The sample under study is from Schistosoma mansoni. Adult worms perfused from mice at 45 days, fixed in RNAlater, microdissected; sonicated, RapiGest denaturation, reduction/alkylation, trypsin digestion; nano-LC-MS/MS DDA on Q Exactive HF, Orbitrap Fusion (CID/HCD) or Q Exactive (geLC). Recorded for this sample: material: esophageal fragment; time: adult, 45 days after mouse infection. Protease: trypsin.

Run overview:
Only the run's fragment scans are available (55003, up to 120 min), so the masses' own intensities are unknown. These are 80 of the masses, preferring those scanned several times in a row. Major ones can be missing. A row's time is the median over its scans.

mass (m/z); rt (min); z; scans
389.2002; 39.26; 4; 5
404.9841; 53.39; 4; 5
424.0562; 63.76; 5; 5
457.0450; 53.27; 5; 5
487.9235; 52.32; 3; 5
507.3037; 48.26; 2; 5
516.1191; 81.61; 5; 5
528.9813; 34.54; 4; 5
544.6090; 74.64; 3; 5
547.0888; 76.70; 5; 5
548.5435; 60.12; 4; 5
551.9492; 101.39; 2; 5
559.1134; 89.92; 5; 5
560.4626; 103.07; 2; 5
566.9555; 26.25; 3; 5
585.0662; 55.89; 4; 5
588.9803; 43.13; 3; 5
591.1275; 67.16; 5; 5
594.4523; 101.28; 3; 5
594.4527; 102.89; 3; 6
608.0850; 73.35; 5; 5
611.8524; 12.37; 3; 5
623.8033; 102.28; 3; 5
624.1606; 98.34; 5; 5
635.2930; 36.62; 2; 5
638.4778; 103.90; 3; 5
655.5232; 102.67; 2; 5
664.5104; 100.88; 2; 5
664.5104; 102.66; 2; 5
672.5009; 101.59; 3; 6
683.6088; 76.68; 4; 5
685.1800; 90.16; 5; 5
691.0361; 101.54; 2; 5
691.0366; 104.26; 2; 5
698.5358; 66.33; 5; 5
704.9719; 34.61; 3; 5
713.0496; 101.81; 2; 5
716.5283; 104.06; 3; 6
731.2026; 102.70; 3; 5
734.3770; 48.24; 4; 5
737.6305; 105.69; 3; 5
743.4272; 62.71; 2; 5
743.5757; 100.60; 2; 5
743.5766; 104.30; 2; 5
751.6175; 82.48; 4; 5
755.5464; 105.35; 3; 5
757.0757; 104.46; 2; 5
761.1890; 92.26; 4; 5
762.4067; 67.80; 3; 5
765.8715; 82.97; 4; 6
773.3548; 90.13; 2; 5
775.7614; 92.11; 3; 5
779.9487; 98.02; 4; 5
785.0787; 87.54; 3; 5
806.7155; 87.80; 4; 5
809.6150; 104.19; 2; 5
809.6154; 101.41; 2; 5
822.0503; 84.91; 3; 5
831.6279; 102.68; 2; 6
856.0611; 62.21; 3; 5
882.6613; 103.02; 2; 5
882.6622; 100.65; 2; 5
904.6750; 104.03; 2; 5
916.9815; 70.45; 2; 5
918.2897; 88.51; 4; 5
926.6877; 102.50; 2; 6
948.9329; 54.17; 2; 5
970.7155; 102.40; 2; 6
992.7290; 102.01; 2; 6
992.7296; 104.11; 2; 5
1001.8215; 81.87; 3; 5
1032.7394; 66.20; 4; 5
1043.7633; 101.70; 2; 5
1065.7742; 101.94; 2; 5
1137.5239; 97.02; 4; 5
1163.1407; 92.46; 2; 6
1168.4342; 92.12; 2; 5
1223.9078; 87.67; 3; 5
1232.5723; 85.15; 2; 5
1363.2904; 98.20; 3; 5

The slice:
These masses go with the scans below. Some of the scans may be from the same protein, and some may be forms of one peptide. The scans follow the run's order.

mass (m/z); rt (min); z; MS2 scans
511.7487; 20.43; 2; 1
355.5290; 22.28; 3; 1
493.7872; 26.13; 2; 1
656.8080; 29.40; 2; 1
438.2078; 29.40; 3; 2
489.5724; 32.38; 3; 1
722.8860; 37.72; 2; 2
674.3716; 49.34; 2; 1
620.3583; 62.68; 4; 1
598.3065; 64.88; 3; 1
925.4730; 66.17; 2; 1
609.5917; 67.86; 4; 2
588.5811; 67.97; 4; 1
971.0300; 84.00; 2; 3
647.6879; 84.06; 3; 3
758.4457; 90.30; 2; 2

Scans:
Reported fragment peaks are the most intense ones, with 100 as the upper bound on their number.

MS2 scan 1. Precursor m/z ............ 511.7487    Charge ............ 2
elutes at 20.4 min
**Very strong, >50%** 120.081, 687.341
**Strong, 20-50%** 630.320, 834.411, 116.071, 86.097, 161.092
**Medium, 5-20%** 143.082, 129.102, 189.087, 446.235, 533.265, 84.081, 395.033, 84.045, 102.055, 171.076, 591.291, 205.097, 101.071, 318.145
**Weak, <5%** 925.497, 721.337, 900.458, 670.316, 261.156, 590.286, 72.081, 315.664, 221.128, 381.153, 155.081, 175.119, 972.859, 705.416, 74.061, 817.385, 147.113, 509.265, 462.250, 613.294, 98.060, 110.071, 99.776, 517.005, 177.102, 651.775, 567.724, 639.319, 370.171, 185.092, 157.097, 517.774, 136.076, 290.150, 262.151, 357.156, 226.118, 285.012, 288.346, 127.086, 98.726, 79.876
Annotation: 147.113: y1+ | 261.156: y2+ | 446.235: y4+ | 533.265: y5+ | 630.320: y6+ | 315.664: y6++ | 687.341: y7+ | 834.411: y8+ | 189.087: b2+ | 129.102: y1-H2O+ | 613.294: y6-NH3+ | 670.316: y7-NH3+ | 817.385: y8-NH3+ | 171.076: b2-H2O+ | 318.145: b3-H2O+ | 161.092: a2+ | 127.086: internal GP-CO | 155.081: internal GP | 157.097: internal PS-CO | 177.102: internal FG-CO | 185.092: internal PS | 205.097: internal FG | 370.171: internal PSGQ | 74.061: immonium T | 84.045: immonium Q-NH3 | 84.081: immonium K-NH3 | 101.071: immonium Q | 120.081: immonium F
Peptide: STFGPSGQNK
Match confidence: confident
Protein: T-complex protein 1 subunit theta (G4VPS5)

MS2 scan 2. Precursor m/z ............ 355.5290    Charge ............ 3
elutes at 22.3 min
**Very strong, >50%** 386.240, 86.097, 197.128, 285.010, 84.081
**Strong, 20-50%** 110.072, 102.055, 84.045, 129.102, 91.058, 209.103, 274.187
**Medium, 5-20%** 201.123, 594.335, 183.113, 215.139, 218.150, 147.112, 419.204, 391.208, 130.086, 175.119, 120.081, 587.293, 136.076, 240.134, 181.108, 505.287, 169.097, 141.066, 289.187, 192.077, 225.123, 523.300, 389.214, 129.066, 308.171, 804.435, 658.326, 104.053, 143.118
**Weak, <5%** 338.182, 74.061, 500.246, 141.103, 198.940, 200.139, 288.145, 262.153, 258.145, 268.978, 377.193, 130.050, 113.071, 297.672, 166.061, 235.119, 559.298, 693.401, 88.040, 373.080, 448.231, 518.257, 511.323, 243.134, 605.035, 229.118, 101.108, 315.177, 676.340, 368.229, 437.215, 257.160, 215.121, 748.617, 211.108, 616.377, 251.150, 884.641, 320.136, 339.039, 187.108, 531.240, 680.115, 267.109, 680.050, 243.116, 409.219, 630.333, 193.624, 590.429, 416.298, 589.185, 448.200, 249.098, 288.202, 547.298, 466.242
Annotation: 147.112: y1+ | 74.061: y1++ | 218.150: y2+ | 289.187: y3+ | 386.240: y4+ | 193.624: y4++ | 523.300: y5+ | 262.153: y5++ | 594.335: y6+ | 297.672: y6++ | 693.401: y7+ | 243.134: b2+ | 129.102: y1-H2O+ | 130.086: y1-NH3+ | 200.139: y2-H2O+ | 201.123: y2-NH3+ | 368.229: y4-H2O+ | 804.435: y8-H2O+ | 225.123: b2-H2O+ | 102.055: a1+ | 215.139: a2+ | 240.134: internal PAA | 308.171: internal VAH | 377.193: internal AHPA | 437.215: internal EVAH | 84.045: immonium E-H2O | 84.081: immonium K-NH3 | 86.097: immonium L/I | 101.108: immonium K | 110.072: immonium H
Peptide: ELEVAHPAAK
Match confidence: confident
Protein: T-complex protein 1 subunit theta (G4VPS5)

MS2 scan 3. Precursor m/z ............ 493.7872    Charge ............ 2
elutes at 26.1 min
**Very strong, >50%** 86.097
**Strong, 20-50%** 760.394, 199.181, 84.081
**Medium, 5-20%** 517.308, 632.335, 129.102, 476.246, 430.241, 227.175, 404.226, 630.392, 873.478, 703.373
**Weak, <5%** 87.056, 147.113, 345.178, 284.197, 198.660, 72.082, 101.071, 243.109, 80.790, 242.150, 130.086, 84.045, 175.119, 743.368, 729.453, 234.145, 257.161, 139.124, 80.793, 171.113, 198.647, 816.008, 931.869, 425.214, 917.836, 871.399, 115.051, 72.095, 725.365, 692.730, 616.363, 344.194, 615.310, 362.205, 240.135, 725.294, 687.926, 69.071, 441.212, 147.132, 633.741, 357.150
Annotation: 147.113: y1+ | 234.145: y2+ | 362.205: y3+ | 476.246: y4+ | 632.335: y6+ | 703.373: y7+ | 760.394: y8+ | 873.478: y9+ | 227.175: b2+ | 284.197: b3+ | 129.102: y1-H2O+ | 130.086: y1-NH3+ | 344.194: y3-H2O+ | 345.178: y3-NH3+ | 615.310: y6-NH3+ | 743.368: y8-NH3+ | 199.181: a2+ | 171.113: internal LG | 242.150: internal LGA | 243.109: internal NQ | 72.082: immonium V | 84.045: immonium Q-NH3 | 84.081: immonium K-NH3 | 86.097: immonium L/I | 87.056: immonium N | 101.071: immonium Q
Peptide: ILGAGVNQSK
Match confidence: confident
Protein: T-complex protein 1 subunit theta (G4VPS5)

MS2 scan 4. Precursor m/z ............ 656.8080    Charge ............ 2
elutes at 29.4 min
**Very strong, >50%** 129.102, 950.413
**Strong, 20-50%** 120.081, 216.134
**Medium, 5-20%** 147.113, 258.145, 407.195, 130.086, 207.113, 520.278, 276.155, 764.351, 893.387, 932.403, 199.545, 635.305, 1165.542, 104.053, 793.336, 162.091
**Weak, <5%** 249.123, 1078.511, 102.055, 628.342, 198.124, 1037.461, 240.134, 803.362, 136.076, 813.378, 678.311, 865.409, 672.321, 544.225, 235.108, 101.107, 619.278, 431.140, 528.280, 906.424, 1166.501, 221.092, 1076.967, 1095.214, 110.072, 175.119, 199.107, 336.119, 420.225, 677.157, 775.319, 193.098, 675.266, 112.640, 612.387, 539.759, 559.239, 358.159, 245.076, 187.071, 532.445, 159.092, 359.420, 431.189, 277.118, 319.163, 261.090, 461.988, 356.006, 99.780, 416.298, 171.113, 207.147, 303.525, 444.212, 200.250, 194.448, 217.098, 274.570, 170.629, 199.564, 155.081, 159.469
Annotation: 147.113: y1+ | 276.155: y2+ | 407.195: y3+ | 520.278: y4+ | 635.305: y5+ | 764.351: y6+ | 893.387: y7+ | 950.413: y8+ | 1078.511: y9+ | 539.759: y9++ | 1165.542: y10+ | 235.108: b2+ | 420.225: b4+ | 678.311: b6+ | 793.336: b7+ | 906.424: b8+ | 1037.461: b9+ | 1166.501: b10+ | 129.102: y1-H2O+ | 130.086: y1-NH3+ | 258.145: y2-H2O+ | 932.403: y8-H2O+ | 217.098: b2-H2O+ | 775.319: b7-H2O+ | 207.113: a2+ | 187.071: internal GE | 198.124: internal SK-H2O | 216.134: internal SK | 245.076: internal ED | 261.090: internal ME | 358.159: internal EDL | 431.140: internal GEED | 444.212: internal KGEE | 101.107: immonium K | 102.055: immonium E | 104.053: immonium M | 120.081: immonium F
Peptide: FSKGEEDLMEK
Match confidence: confident
Protein: T-complex protein 1 subunit theta (G4VPS5)

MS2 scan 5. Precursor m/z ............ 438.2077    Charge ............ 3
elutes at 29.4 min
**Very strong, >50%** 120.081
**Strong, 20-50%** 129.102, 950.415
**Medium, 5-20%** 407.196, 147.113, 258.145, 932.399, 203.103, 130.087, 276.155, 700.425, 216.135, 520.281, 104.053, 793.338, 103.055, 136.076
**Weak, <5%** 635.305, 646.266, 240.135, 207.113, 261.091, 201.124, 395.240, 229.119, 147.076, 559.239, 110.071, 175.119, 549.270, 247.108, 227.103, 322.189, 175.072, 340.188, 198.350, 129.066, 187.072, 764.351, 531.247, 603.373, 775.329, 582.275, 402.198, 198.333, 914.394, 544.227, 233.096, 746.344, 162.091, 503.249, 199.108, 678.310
Same neutral mass as scan 4, in a different charge state and at about the same time. The peaks in common include that scan's b7+, y1+, y2+, y3+, y4+, y5+, y6+ and y8+.
Annotation: 147.113: y1+ | 276.155: y2+ | 407.196: y3+ | 520.281: y4+ | 635.305: y5+ | 764.351: y6+ | 950.415: y8+ | 549.270: b5+ | 678.310: b6+ | 793.338: b7+ | 129.102: y1-H2O+ | 130.087: y1-NH3+ | 258.145: y2-H2O+ | 503.249: y4-NH3+ | 746.344: y6-H2O+ | 932.399: y8-H2O+ | 775.329: b7-H2O+ | 207.113: a2+ | 187.072: internal GE | 201.124: internal DL-CO | 216.135: internal SK | 229.119: internal DL | 233.096: internal ME-CO | 261.091: internal ME | 402.198: internal SKGE | 104.053: immonium M | 120.081: immonium F
Peptide: FSKGEEDLMEK
Match confidence: confident
Protein: T-complex protein 1 subunit theta (G4VPS5)

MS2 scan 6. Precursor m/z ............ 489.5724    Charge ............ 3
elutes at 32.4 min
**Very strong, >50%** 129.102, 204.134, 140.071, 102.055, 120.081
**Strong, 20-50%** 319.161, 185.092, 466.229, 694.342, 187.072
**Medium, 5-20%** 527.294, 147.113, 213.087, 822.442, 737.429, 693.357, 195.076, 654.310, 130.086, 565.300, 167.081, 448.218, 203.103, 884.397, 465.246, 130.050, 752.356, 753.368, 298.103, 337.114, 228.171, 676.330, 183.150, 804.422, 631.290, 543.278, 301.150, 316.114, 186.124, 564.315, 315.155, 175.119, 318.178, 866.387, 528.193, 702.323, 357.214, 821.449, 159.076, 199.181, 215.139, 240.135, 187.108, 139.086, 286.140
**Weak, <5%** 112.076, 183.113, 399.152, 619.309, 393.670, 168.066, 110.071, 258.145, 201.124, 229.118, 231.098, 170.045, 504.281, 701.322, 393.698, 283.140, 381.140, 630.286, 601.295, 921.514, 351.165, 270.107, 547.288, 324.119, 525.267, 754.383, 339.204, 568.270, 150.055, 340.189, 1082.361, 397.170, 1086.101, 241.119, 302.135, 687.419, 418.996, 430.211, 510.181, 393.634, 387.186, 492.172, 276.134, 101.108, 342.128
Annotation: 147.113: y1+ | 204.134: y2+ | 319.161: y3+ | 466.229: y4+ | 565.300: y5+ | 694.342: y6+ | 822.442: y7+ | 921.514: y8+ | 231.098: b2+ | 387.186: b7++ | 129.102: y1-H2O+ | 130.086: y1-NH3+ | 186.124: y2-H2O+ | 187.108: y2-NH3+ | 301.150: y3-H2O+ | 302.135: y3-NH3+ | 448.218: y4-H2O+ | 676.330: y6-H2O+ | 804.422: y7-H2O+ | 213.087: b2-H2O+ | 342.128: b3-H2O+ | 399.152: b4-H2O+ | 528.193: b5-H2O+ | 884.397: b8-H2O+ | 102.055: a1+ | 203.103: a2+ | 286.140: internal GEV | 298.103: internal EGE-H2O | 316.114: internal EGE | 339.204: internal EVK-H2O | 357.214: internal EVK | 504.281: internal KEVF | 101.108: immonium K | 120.081: immonium F
Peptide: ETEGEVKEVFN(deam)GK
Match confidence: confident
Protein: T-complex protein 1 subunit theta (G4VPS5)

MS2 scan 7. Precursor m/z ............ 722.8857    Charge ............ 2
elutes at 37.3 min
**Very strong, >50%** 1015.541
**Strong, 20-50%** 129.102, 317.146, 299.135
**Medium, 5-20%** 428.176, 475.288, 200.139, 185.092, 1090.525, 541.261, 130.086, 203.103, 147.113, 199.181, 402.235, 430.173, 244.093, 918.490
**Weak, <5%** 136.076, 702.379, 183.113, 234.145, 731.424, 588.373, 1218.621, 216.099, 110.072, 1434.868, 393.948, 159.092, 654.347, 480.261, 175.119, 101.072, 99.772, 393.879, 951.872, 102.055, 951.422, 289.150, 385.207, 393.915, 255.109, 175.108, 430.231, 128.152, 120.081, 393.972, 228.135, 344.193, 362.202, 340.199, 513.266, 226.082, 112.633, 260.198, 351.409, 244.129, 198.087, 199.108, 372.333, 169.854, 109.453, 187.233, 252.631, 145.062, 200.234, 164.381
Annotation: 147.113: y1+ | 234.145: y2+ | 362.202: y3+ | 475.288: y4+ | 588.373: y5+ | 918.490: y8+ | 1015.541: y9+ | 203.103: b2+ | 317.146: b3+ | 430.231: b4+ | 129.102: y1-H2O+ | 130.086: y1-NH3+ | 344.193: y3-H2O+ | 185.092: b2-H2O+ | 299.135: b3-H2O+ | 175.108: a2+ | 289.150: a3+ | 402.235: a4+ | 198.087: internal TN-H2O | 200.139: internal NI-CO | 216.099: internal TN | 226.082: internal NE-H2O | 228.135: internal NI | 244.093: internal NE | 428.176: internal PSNE | 541.261: internal PSNEI | 654.347: internal PSNEII | 101.072: immonium Q | 102.055: immonium E
Peptide: TTNIPSNEIIQSK
Match confidence: confident
Protein: SH2 domain-containing protein (A0A5K4F668)

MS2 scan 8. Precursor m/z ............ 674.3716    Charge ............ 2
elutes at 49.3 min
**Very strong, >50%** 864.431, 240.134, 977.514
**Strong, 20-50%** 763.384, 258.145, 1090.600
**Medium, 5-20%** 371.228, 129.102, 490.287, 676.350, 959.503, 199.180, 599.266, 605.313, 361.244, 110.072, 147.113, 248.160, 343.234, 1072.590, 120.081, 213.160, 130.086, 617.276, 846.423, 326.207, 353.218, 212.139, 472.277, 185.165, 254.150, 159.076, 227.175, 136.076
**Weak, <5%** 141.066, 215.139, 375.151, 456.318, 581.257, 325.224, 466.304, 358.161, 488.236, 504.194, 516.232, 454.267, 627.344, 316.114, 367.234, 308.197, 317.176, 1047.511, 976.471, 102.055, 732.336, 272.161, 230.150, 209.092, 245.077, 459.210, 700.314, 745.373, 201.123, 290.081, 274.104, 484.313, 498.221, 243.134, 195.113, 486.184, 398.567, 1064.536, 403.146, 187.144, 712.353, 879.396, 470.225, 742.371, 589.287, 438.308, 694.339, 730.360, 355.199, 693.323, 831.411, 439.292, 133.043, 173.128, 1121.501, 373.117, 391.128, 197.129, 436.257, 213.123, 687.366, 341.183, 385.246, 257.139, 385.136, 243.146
Annotation: 147.113: y1+ | 248.160: y2+ | 361.244: y3+ | 490.287: y4+ | 605.313: y5+ | 676.350: y6+ | 763.384: y7+ | 864.431: y8+ | 977.514: y9+ | 1090.600: y10+ | 159.076: b2+ | 258.145: b3+ | 371.228: b4+ | 484.313: b5+ | 129.102: y1-H2O+ | 130.086: y1-NH3+ | 343.234: y3-H2O+ | 472.277: y4-H2O+ | 745.373: y7-H2O+ | 846.423: y8-H2O+ | 959.503: y9-H2O+ | 1072.590: y10-H2O+ | 141.066: b2-H2O+ | 240.134: b3-H2O+ | 353.218: b4-H2O+ | 466.304: b5-H2O+ | 230.150: a3+ | 456.318: a5+ | 173.128: internal TV-CO | 185.165: internal VL-CO | 187.144: internal LT-CO | 197.129: internal LT-H2O | 199.180: internal LL-CO | 201.123: internal TV | 213.160: internal VL | 215.139: internal LT | 227.175: internal LL | 243.134: internal EL | 245.077: internal DE | 274.104: internal SAD | 316.114: internal ADE | 358.161: internal DEL | 375.151: internal TSAD | 403.146: internal SADE | 459.210: internal DELT | 102.055: immonium E
Peptide: GTVLLTSADELTK
Match confidence: confident
Protein: T-complex protein 1 subunit theta (G4VPS5)

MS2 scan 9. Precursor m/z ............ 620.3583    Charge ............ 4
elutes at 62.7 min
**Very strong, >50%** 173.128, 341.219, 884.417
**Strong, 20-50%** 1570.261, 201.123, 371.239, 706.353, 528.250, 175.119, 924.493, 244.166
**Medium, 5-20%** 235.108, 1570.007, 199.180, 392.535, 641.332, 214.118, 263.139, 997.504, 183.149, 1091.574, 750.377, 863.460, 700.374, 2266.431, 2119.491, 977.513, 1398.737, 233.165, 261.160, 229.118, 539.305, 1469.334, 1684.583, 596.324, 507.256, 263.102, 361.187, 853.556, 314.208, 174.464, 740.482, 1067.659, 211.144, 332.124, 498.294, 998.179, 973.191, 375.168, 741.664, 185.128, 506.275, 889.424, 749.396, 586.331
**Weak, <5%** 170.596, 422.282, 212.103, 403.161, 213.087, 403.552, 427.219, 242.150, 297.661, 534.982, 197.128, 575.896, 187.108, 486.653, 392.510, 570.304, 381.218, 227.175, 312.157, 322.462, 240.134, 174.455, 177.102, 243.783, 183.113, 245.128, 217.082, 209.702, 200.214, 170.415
Annotation: 740.482: y6+ | 853.556: y7+ | 1067.659: y9+ | 1398.737: y12+ | 201.123: b2+ | 314.208: b3+ | 183.113: b2-H2O+ | 173.128: a2+
Peptide: SILIKPLTDVTDDDVILRNPIK
Match confidence: leaning
Protein: SH2 domain-containing protein (A0A5K4F668), if the peptide is right

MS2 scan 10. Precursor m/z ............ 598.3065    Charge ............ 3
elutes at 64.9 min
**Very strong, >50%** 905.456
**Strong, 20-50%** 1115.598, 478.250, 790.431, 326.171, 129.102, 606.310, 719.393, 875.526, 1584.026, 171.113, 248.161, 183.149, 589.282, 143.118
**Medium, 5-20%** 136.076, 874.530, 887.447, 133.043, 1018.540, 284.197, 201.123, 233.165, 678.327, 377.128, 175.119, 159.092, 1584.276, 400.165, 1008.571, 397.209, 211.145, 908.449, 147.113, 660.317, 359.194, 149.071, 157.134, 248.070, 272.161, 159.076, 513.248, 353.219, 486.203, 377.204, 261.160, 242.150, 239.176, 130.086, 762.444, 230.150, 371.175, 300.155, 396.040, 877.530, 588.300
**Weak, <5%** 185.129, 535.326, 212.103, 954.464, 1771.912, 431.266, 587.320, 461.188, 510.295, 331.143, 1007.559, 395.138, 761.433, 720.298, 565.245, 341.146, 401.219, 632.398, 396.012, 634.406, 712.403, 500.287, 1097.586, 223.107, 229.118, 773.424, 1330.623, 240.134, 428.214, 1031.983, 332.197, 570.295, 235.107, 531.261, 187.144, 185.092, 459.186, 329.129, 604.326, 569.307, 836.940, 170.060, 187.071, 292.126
Annotation: 147.113: y1+ | 248.161: y2+ | 377.204: y3+ | 478.250: y4+ | 606.310: y5+ | 719.393: y6+ | 790.431: y7+ | 905.456: y8+ | 1018.540: y9+ | 1115.598: y10+ | 171.113: b2+ | 284.197: b3+ | 431.266: b4+ | 678.327: b6+ | 129.102: y1-H2O+ | 130.086: y1-NH3+ | 230.150: y2-H2O+ | 359.194: y3-H2O+ | 588.300: y5-H2O+ | 589.282: y5-NH3+ | 887.447: y8-H2O+ | 1097.586: y10-H2O+ | 500.287: b5-H2O+ | 660.317: b6-H2O+ | 143.118: a2+ | 157.134: internal AI-CO | 159.076: internal DA-CO | 183.149: internal PL-CO | 185.129: internal AI | 187.071: internal DA | 201.123: internal LD-CO | 211.145: internal PL | 229.118: internal LD | 233.165: internal IF-CO | 235.107: internal FS | 242.150: internal LQ | 248.070: internal SC(cam) | 261.160: internal IF | 300.155: internal LDA | 326.171: internal PLD | 332.197: internal AIF | 371.175: internal C(cam)PL | 377.128: internal FSC(cam)-H2O | 395.138: internal FSC(cam) | 397.209: internal PLDA | 428.214: internal DALQ | 486.203: internal C(cam)PLD | 510.295: internal PLDAL | 133.043: immonium C(cam)
Peptide: VAIFSC(cam)PLDALQTETK
Match confidence: fairly confident
Protein: T-complex protein 1 subunit theta (G4VPS5)

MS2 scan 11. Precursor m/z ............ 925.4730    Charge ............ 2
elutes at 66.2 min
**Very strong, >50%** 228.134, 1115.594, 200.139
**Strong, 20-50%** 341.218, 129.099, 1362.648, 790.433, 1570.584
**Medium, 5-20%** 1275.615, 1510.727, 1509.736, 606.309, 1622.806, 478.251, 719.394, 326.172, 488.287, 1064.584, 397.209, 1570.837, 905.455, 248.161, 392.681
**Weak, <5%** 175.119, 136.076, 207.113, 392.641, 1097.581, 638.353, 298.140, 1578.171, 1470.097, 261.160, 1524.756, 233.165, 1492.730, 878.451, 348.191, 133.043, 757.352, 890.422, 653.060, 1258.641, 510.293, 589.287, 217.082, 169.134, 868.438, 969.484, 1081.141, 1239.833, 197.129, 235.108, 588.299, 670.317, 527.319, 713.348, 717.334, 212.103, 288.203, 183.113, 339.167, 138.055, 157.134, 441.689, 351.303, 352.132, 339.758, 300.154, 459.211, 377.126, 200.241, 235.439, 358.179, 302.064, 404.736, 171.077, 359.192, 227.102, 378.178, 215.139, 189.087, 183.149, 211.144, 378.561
Compared with scan 10, this peptide measures about 57.03 Da heavier. Recurring here: that scan's y2+, y4+, y5+, y6+, y7+, y8+ and y10+.
Annotation: 248.161: y2+ | 478.251: y4+ | 606.309: y5+ | 719.394: y6+ | 790.433: y7+ | 905.455: y8+ | 1115.594: y10+ | 1275.615: y11+ | 1362.648: y12+ | 1509.736: y13+ | 1622.806: y14+ | 228.134: b2+ | 341.218: b3+ | 488.287: b4+ | 359.192: y3-H2O+ | 588.299: y5-H2O+ | 589.287: y5-NH3+ | 1097.581: y10-H2O+ | 717.334: b6-H2O+ | 200.139: a2+ | 183.149: internal PL-CO | 207.113: internal FS-CO | 211.144: internal PL | 233.165: internal IF-CO | 235.108: internal FS | 261.160: internal IF | 300.154: internal LDA | 326.172: internal PLD | 348.191: internal IFS | 397.209: internal PLDA | 510.293: internal PLDAL | 638.353: internal PLDALQ | 133.043: immonium C(cam) | 1510.727: y13+ iso1
Peptide: (cam)-VAIFSC(cam)PLDALQTETK
Match confidence: leaning
Protein: T-complex protein 1 subunit theta (G4VPS5), if the peptide is right

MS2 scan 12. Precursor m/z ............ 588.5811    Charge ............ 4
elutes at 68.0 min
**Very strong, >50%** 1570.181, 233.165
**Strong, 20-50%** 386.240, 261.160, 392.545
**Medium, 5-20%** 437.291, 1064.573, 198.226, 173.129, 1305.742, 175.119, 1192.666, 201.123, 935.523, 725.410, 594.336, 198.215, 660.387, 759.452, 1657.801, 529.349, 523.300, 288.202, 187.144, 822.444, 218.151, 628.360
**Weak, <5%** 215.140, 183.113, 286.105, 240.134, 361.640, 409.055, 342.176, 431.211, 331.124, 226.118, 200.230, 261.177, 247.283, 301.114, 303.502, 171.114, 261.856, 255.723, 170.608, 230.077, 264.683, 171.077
Relative to scan 2, this peptide measures about 1286.73 Da heavier. Recurring here: that scan's y2+, y4+, y5+ and y6+.
Annotation: 218.151: y2+ | 386.240: y4+ | 523.300: y5+ | 594.336: y6+ | 822.444: y8+ | 935.523: y9+ | 1064.573: y10+ | 1192.666: y11+ | 1305.742: y12+ | 261.160: b2+ | 201.123: y2-NH3+ | 233.165: a2+ | 171.114: internal VA | 187.144: internal TI-CO | 215.140: internal TI | 230.077: internal ND | 240.134: internal PAA | 301.114: internal NDA | 331.124: internal TND
Peptide: LFVTNDAATILKELEVAHPAAK
Match confidence: fairly confident
Protein: T-complex protein 1 subunit theta (G4VPS5)

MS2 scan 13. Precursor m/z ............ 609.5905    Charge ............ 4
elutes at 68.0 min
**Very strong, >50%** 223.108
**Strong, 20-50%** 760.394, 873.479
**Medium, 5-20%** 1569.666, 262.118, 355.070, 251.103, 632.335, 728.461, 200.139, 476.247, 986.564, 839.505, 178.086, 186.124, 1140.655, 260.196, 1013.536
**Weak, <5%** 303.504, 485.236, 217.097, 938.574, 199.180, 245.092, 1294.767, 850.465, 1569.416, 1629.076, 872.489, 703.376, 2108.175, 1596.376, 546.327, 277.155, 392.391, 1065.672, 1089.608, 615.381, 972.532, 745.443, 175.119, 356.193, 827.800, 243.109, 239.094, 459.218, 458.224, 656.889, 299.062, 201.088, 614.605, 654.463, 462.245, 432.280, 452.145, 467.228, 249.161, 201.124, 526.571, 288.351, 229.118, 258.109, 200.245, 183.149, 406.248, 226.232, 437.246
Relative to scan 3, the neutral mass is about 1448.77 Da heavier. Shared peaks include scan 3's y4+, y6+, y7+, y8+ and y9+.
Annotation: 476.247: y4+ | 632.335: y6+ | 703.376: y7+ | 760.394: y8+ | 873.479: y9+ | 437.246: y9++ | 986.564: y10+ | 251.103: b2+ | 459.218: y4-NH3+ | 223.108: a2+ | 243.109: internal NQ | 262.118: internal FN
Peptide: SYFNVDNIRVLKILGAGVNQSK
Match confidence: fairly confident
Protein: T-complex protein 1 subunit theta (G4VPS5)

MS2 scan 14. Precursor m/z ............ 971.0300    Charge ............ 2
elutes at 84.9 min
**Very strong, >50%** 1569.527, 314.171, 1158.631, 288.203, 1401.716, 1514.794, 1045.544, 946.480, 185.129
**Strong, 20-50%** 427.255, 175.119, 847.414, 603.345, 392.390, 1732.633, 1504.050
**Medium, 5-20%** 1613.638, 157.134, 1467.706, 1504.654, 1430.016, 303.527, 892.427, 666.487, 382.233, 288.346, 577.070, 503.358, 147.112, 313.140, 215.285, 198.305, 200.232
Annotation: 175.119: y1+ | 288.203: y2+ | 603.345: y5+ | 847.414: y7+ | 946.480: y8+ | 1045.544: y9+ | 1158.631: y10+ | 1401.716: y12+ | 1514.794: y13+ | 185.129: b2+ | 314.171: b3+ | 427.255: b4+ | 157.134: a2+
Peptide: ALEILNELVVEDLSDIR
Match confidence: confident
Protein: T-complex protein 1 subunit theta (G4VPS5)

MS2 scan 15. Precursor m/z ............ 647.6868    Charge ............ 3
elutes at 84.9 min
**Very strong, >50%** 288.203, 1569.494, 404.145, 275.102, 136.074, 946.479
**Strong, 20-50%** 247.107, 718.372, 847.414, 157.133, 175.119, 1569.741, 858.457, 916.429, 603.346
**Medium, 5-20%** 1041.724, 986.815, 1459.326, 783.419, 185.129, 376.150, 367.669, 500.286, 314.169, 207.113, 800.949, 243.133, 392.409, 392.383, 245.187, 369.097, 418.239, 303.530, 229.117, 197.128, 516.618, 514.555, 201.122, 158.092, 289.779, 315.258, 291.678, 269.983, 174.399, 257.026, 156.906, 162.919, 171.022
Same neutral mass as scan 14, at another charge and at about the same time. Recurring here: that scan's b2+, b3+, y1+, y2+, y5+, y7+ and y8+.
Annotation: 175.119: y1+ | 288.203: y2+ | 603.346: y5+ | 718.372: y6+ | 847.414: y7+ | 946.479: y8+ | 185.129: b2+ | 314.169: b3+ | 783.419: b7+ | 158.092: y1-NH3+ | 157.133: a2+
Peptide: ALEILNELVVEDLSDIR
Match confidence: confident
Protein: T-complex protein 1 subunit theta (G4VPS5)

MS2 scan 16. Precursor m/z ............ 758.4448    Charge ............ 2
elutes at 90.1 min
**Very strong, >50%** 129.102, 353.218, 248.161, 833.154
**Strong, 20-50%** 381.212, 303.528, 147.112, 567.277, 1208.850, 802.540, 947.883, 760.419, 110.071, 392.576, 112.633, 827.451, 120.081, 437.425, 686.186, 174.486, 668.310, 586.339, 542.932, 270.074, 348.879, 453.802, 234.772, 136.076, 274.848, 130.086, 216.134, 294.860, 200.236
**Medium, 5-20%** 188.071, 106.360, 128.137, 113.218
Annotation: 147.112: y1+ | 248.161: y2+ | 802.540: y7+ | 381.212: b4+ | 567.277: b6+ | 129.102: y1-H2O+ | 130.086: y1-NH3+ | 353.218: a4+ | 120.081: immonium F
Peptide: (pyro)-QVGLADFLSKLITK
Match confidence: fairly confident
Protein: T-complex protein 1 subunit theta (G4VPS5)

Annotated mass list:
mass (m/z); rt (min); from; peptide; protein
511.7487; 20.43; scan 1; STFGPSGQNK; T-complex protein 1 subunit theta (G4VPS5)
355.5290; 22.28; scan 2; ELEVAHPAAK; T-complex protein 1 subunit theta (G4VPS5)
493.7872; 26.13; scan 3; ILGAGVNQSK; T-complex protein 1 subunit theta (G4VPS5)
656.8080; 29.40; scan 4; FSKGEEDLMEK; T-complex protein 1 subunit theta (G4VPS5)
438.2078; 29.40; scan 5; FSKGEEDLMEK; T-complex protein 1 subunit theta (G4VPS5)
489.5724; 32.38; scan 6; ETEGEVKEVFN(deam)GK; T-complex protein 1 subunit theta (G4VPS5)
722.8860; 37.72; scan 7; TTNIPSNEIIQSK; SH2 domain-containing protein (A0A5K4F668)
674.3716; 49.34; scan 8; GTVLLTSADELTK; T-complex protein 1 subunit theta (G4VPS5)
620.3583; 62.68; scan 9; SILIKPLTDVTDDDVILRNPIK (uncertain); SH2 domain-containing protein (A0A5K4F668), if the peptide is right
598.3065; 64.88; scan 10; VAIFSC(cam)PLDALQTETK; T-complex protein 1 subunit theta (G4VPS5)
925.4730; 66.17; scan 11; (cam)-VAIFSC(cam)PLDALQTETK (uncertain); T-complex protein 1 subunit theta (G4VPS5), if the peptide is right
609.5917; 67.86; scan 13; SYFNVDNIRVLKILGAGVNQSK; T-complex protein 1 subunit theta (G4VPS5)
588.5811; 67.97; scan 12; LFVTNDAATILKELEVAHPAAK; T-complex protein 1 subunit theta (G4VPS5)
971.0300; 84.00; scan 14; ALEILNELVVEDLSDIR; T-complex protein 1 subunit theta (G4VPS5)
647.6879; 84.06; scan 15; ALEILNELVVEDLSDIR; T-complex protein 1 subunit theta (G4VPS5)
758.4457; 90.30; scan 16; (pyro)-QVGLADFLSKLITK; T-complex protein 1 subunit theta (G4VPS5)

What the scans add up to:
- Scans 1, 2, 3, 4, 5, 6, 8, 10, 12, 13, 14, 15 and 16: 11 peptides of T-complex protein 1 subunit theta (G4VPS5). These scans cover residues 45-54, 63-84, 139-155, 172-185, 195-216 and 226-278 of its 545 residues. Scan 11 may belong here too.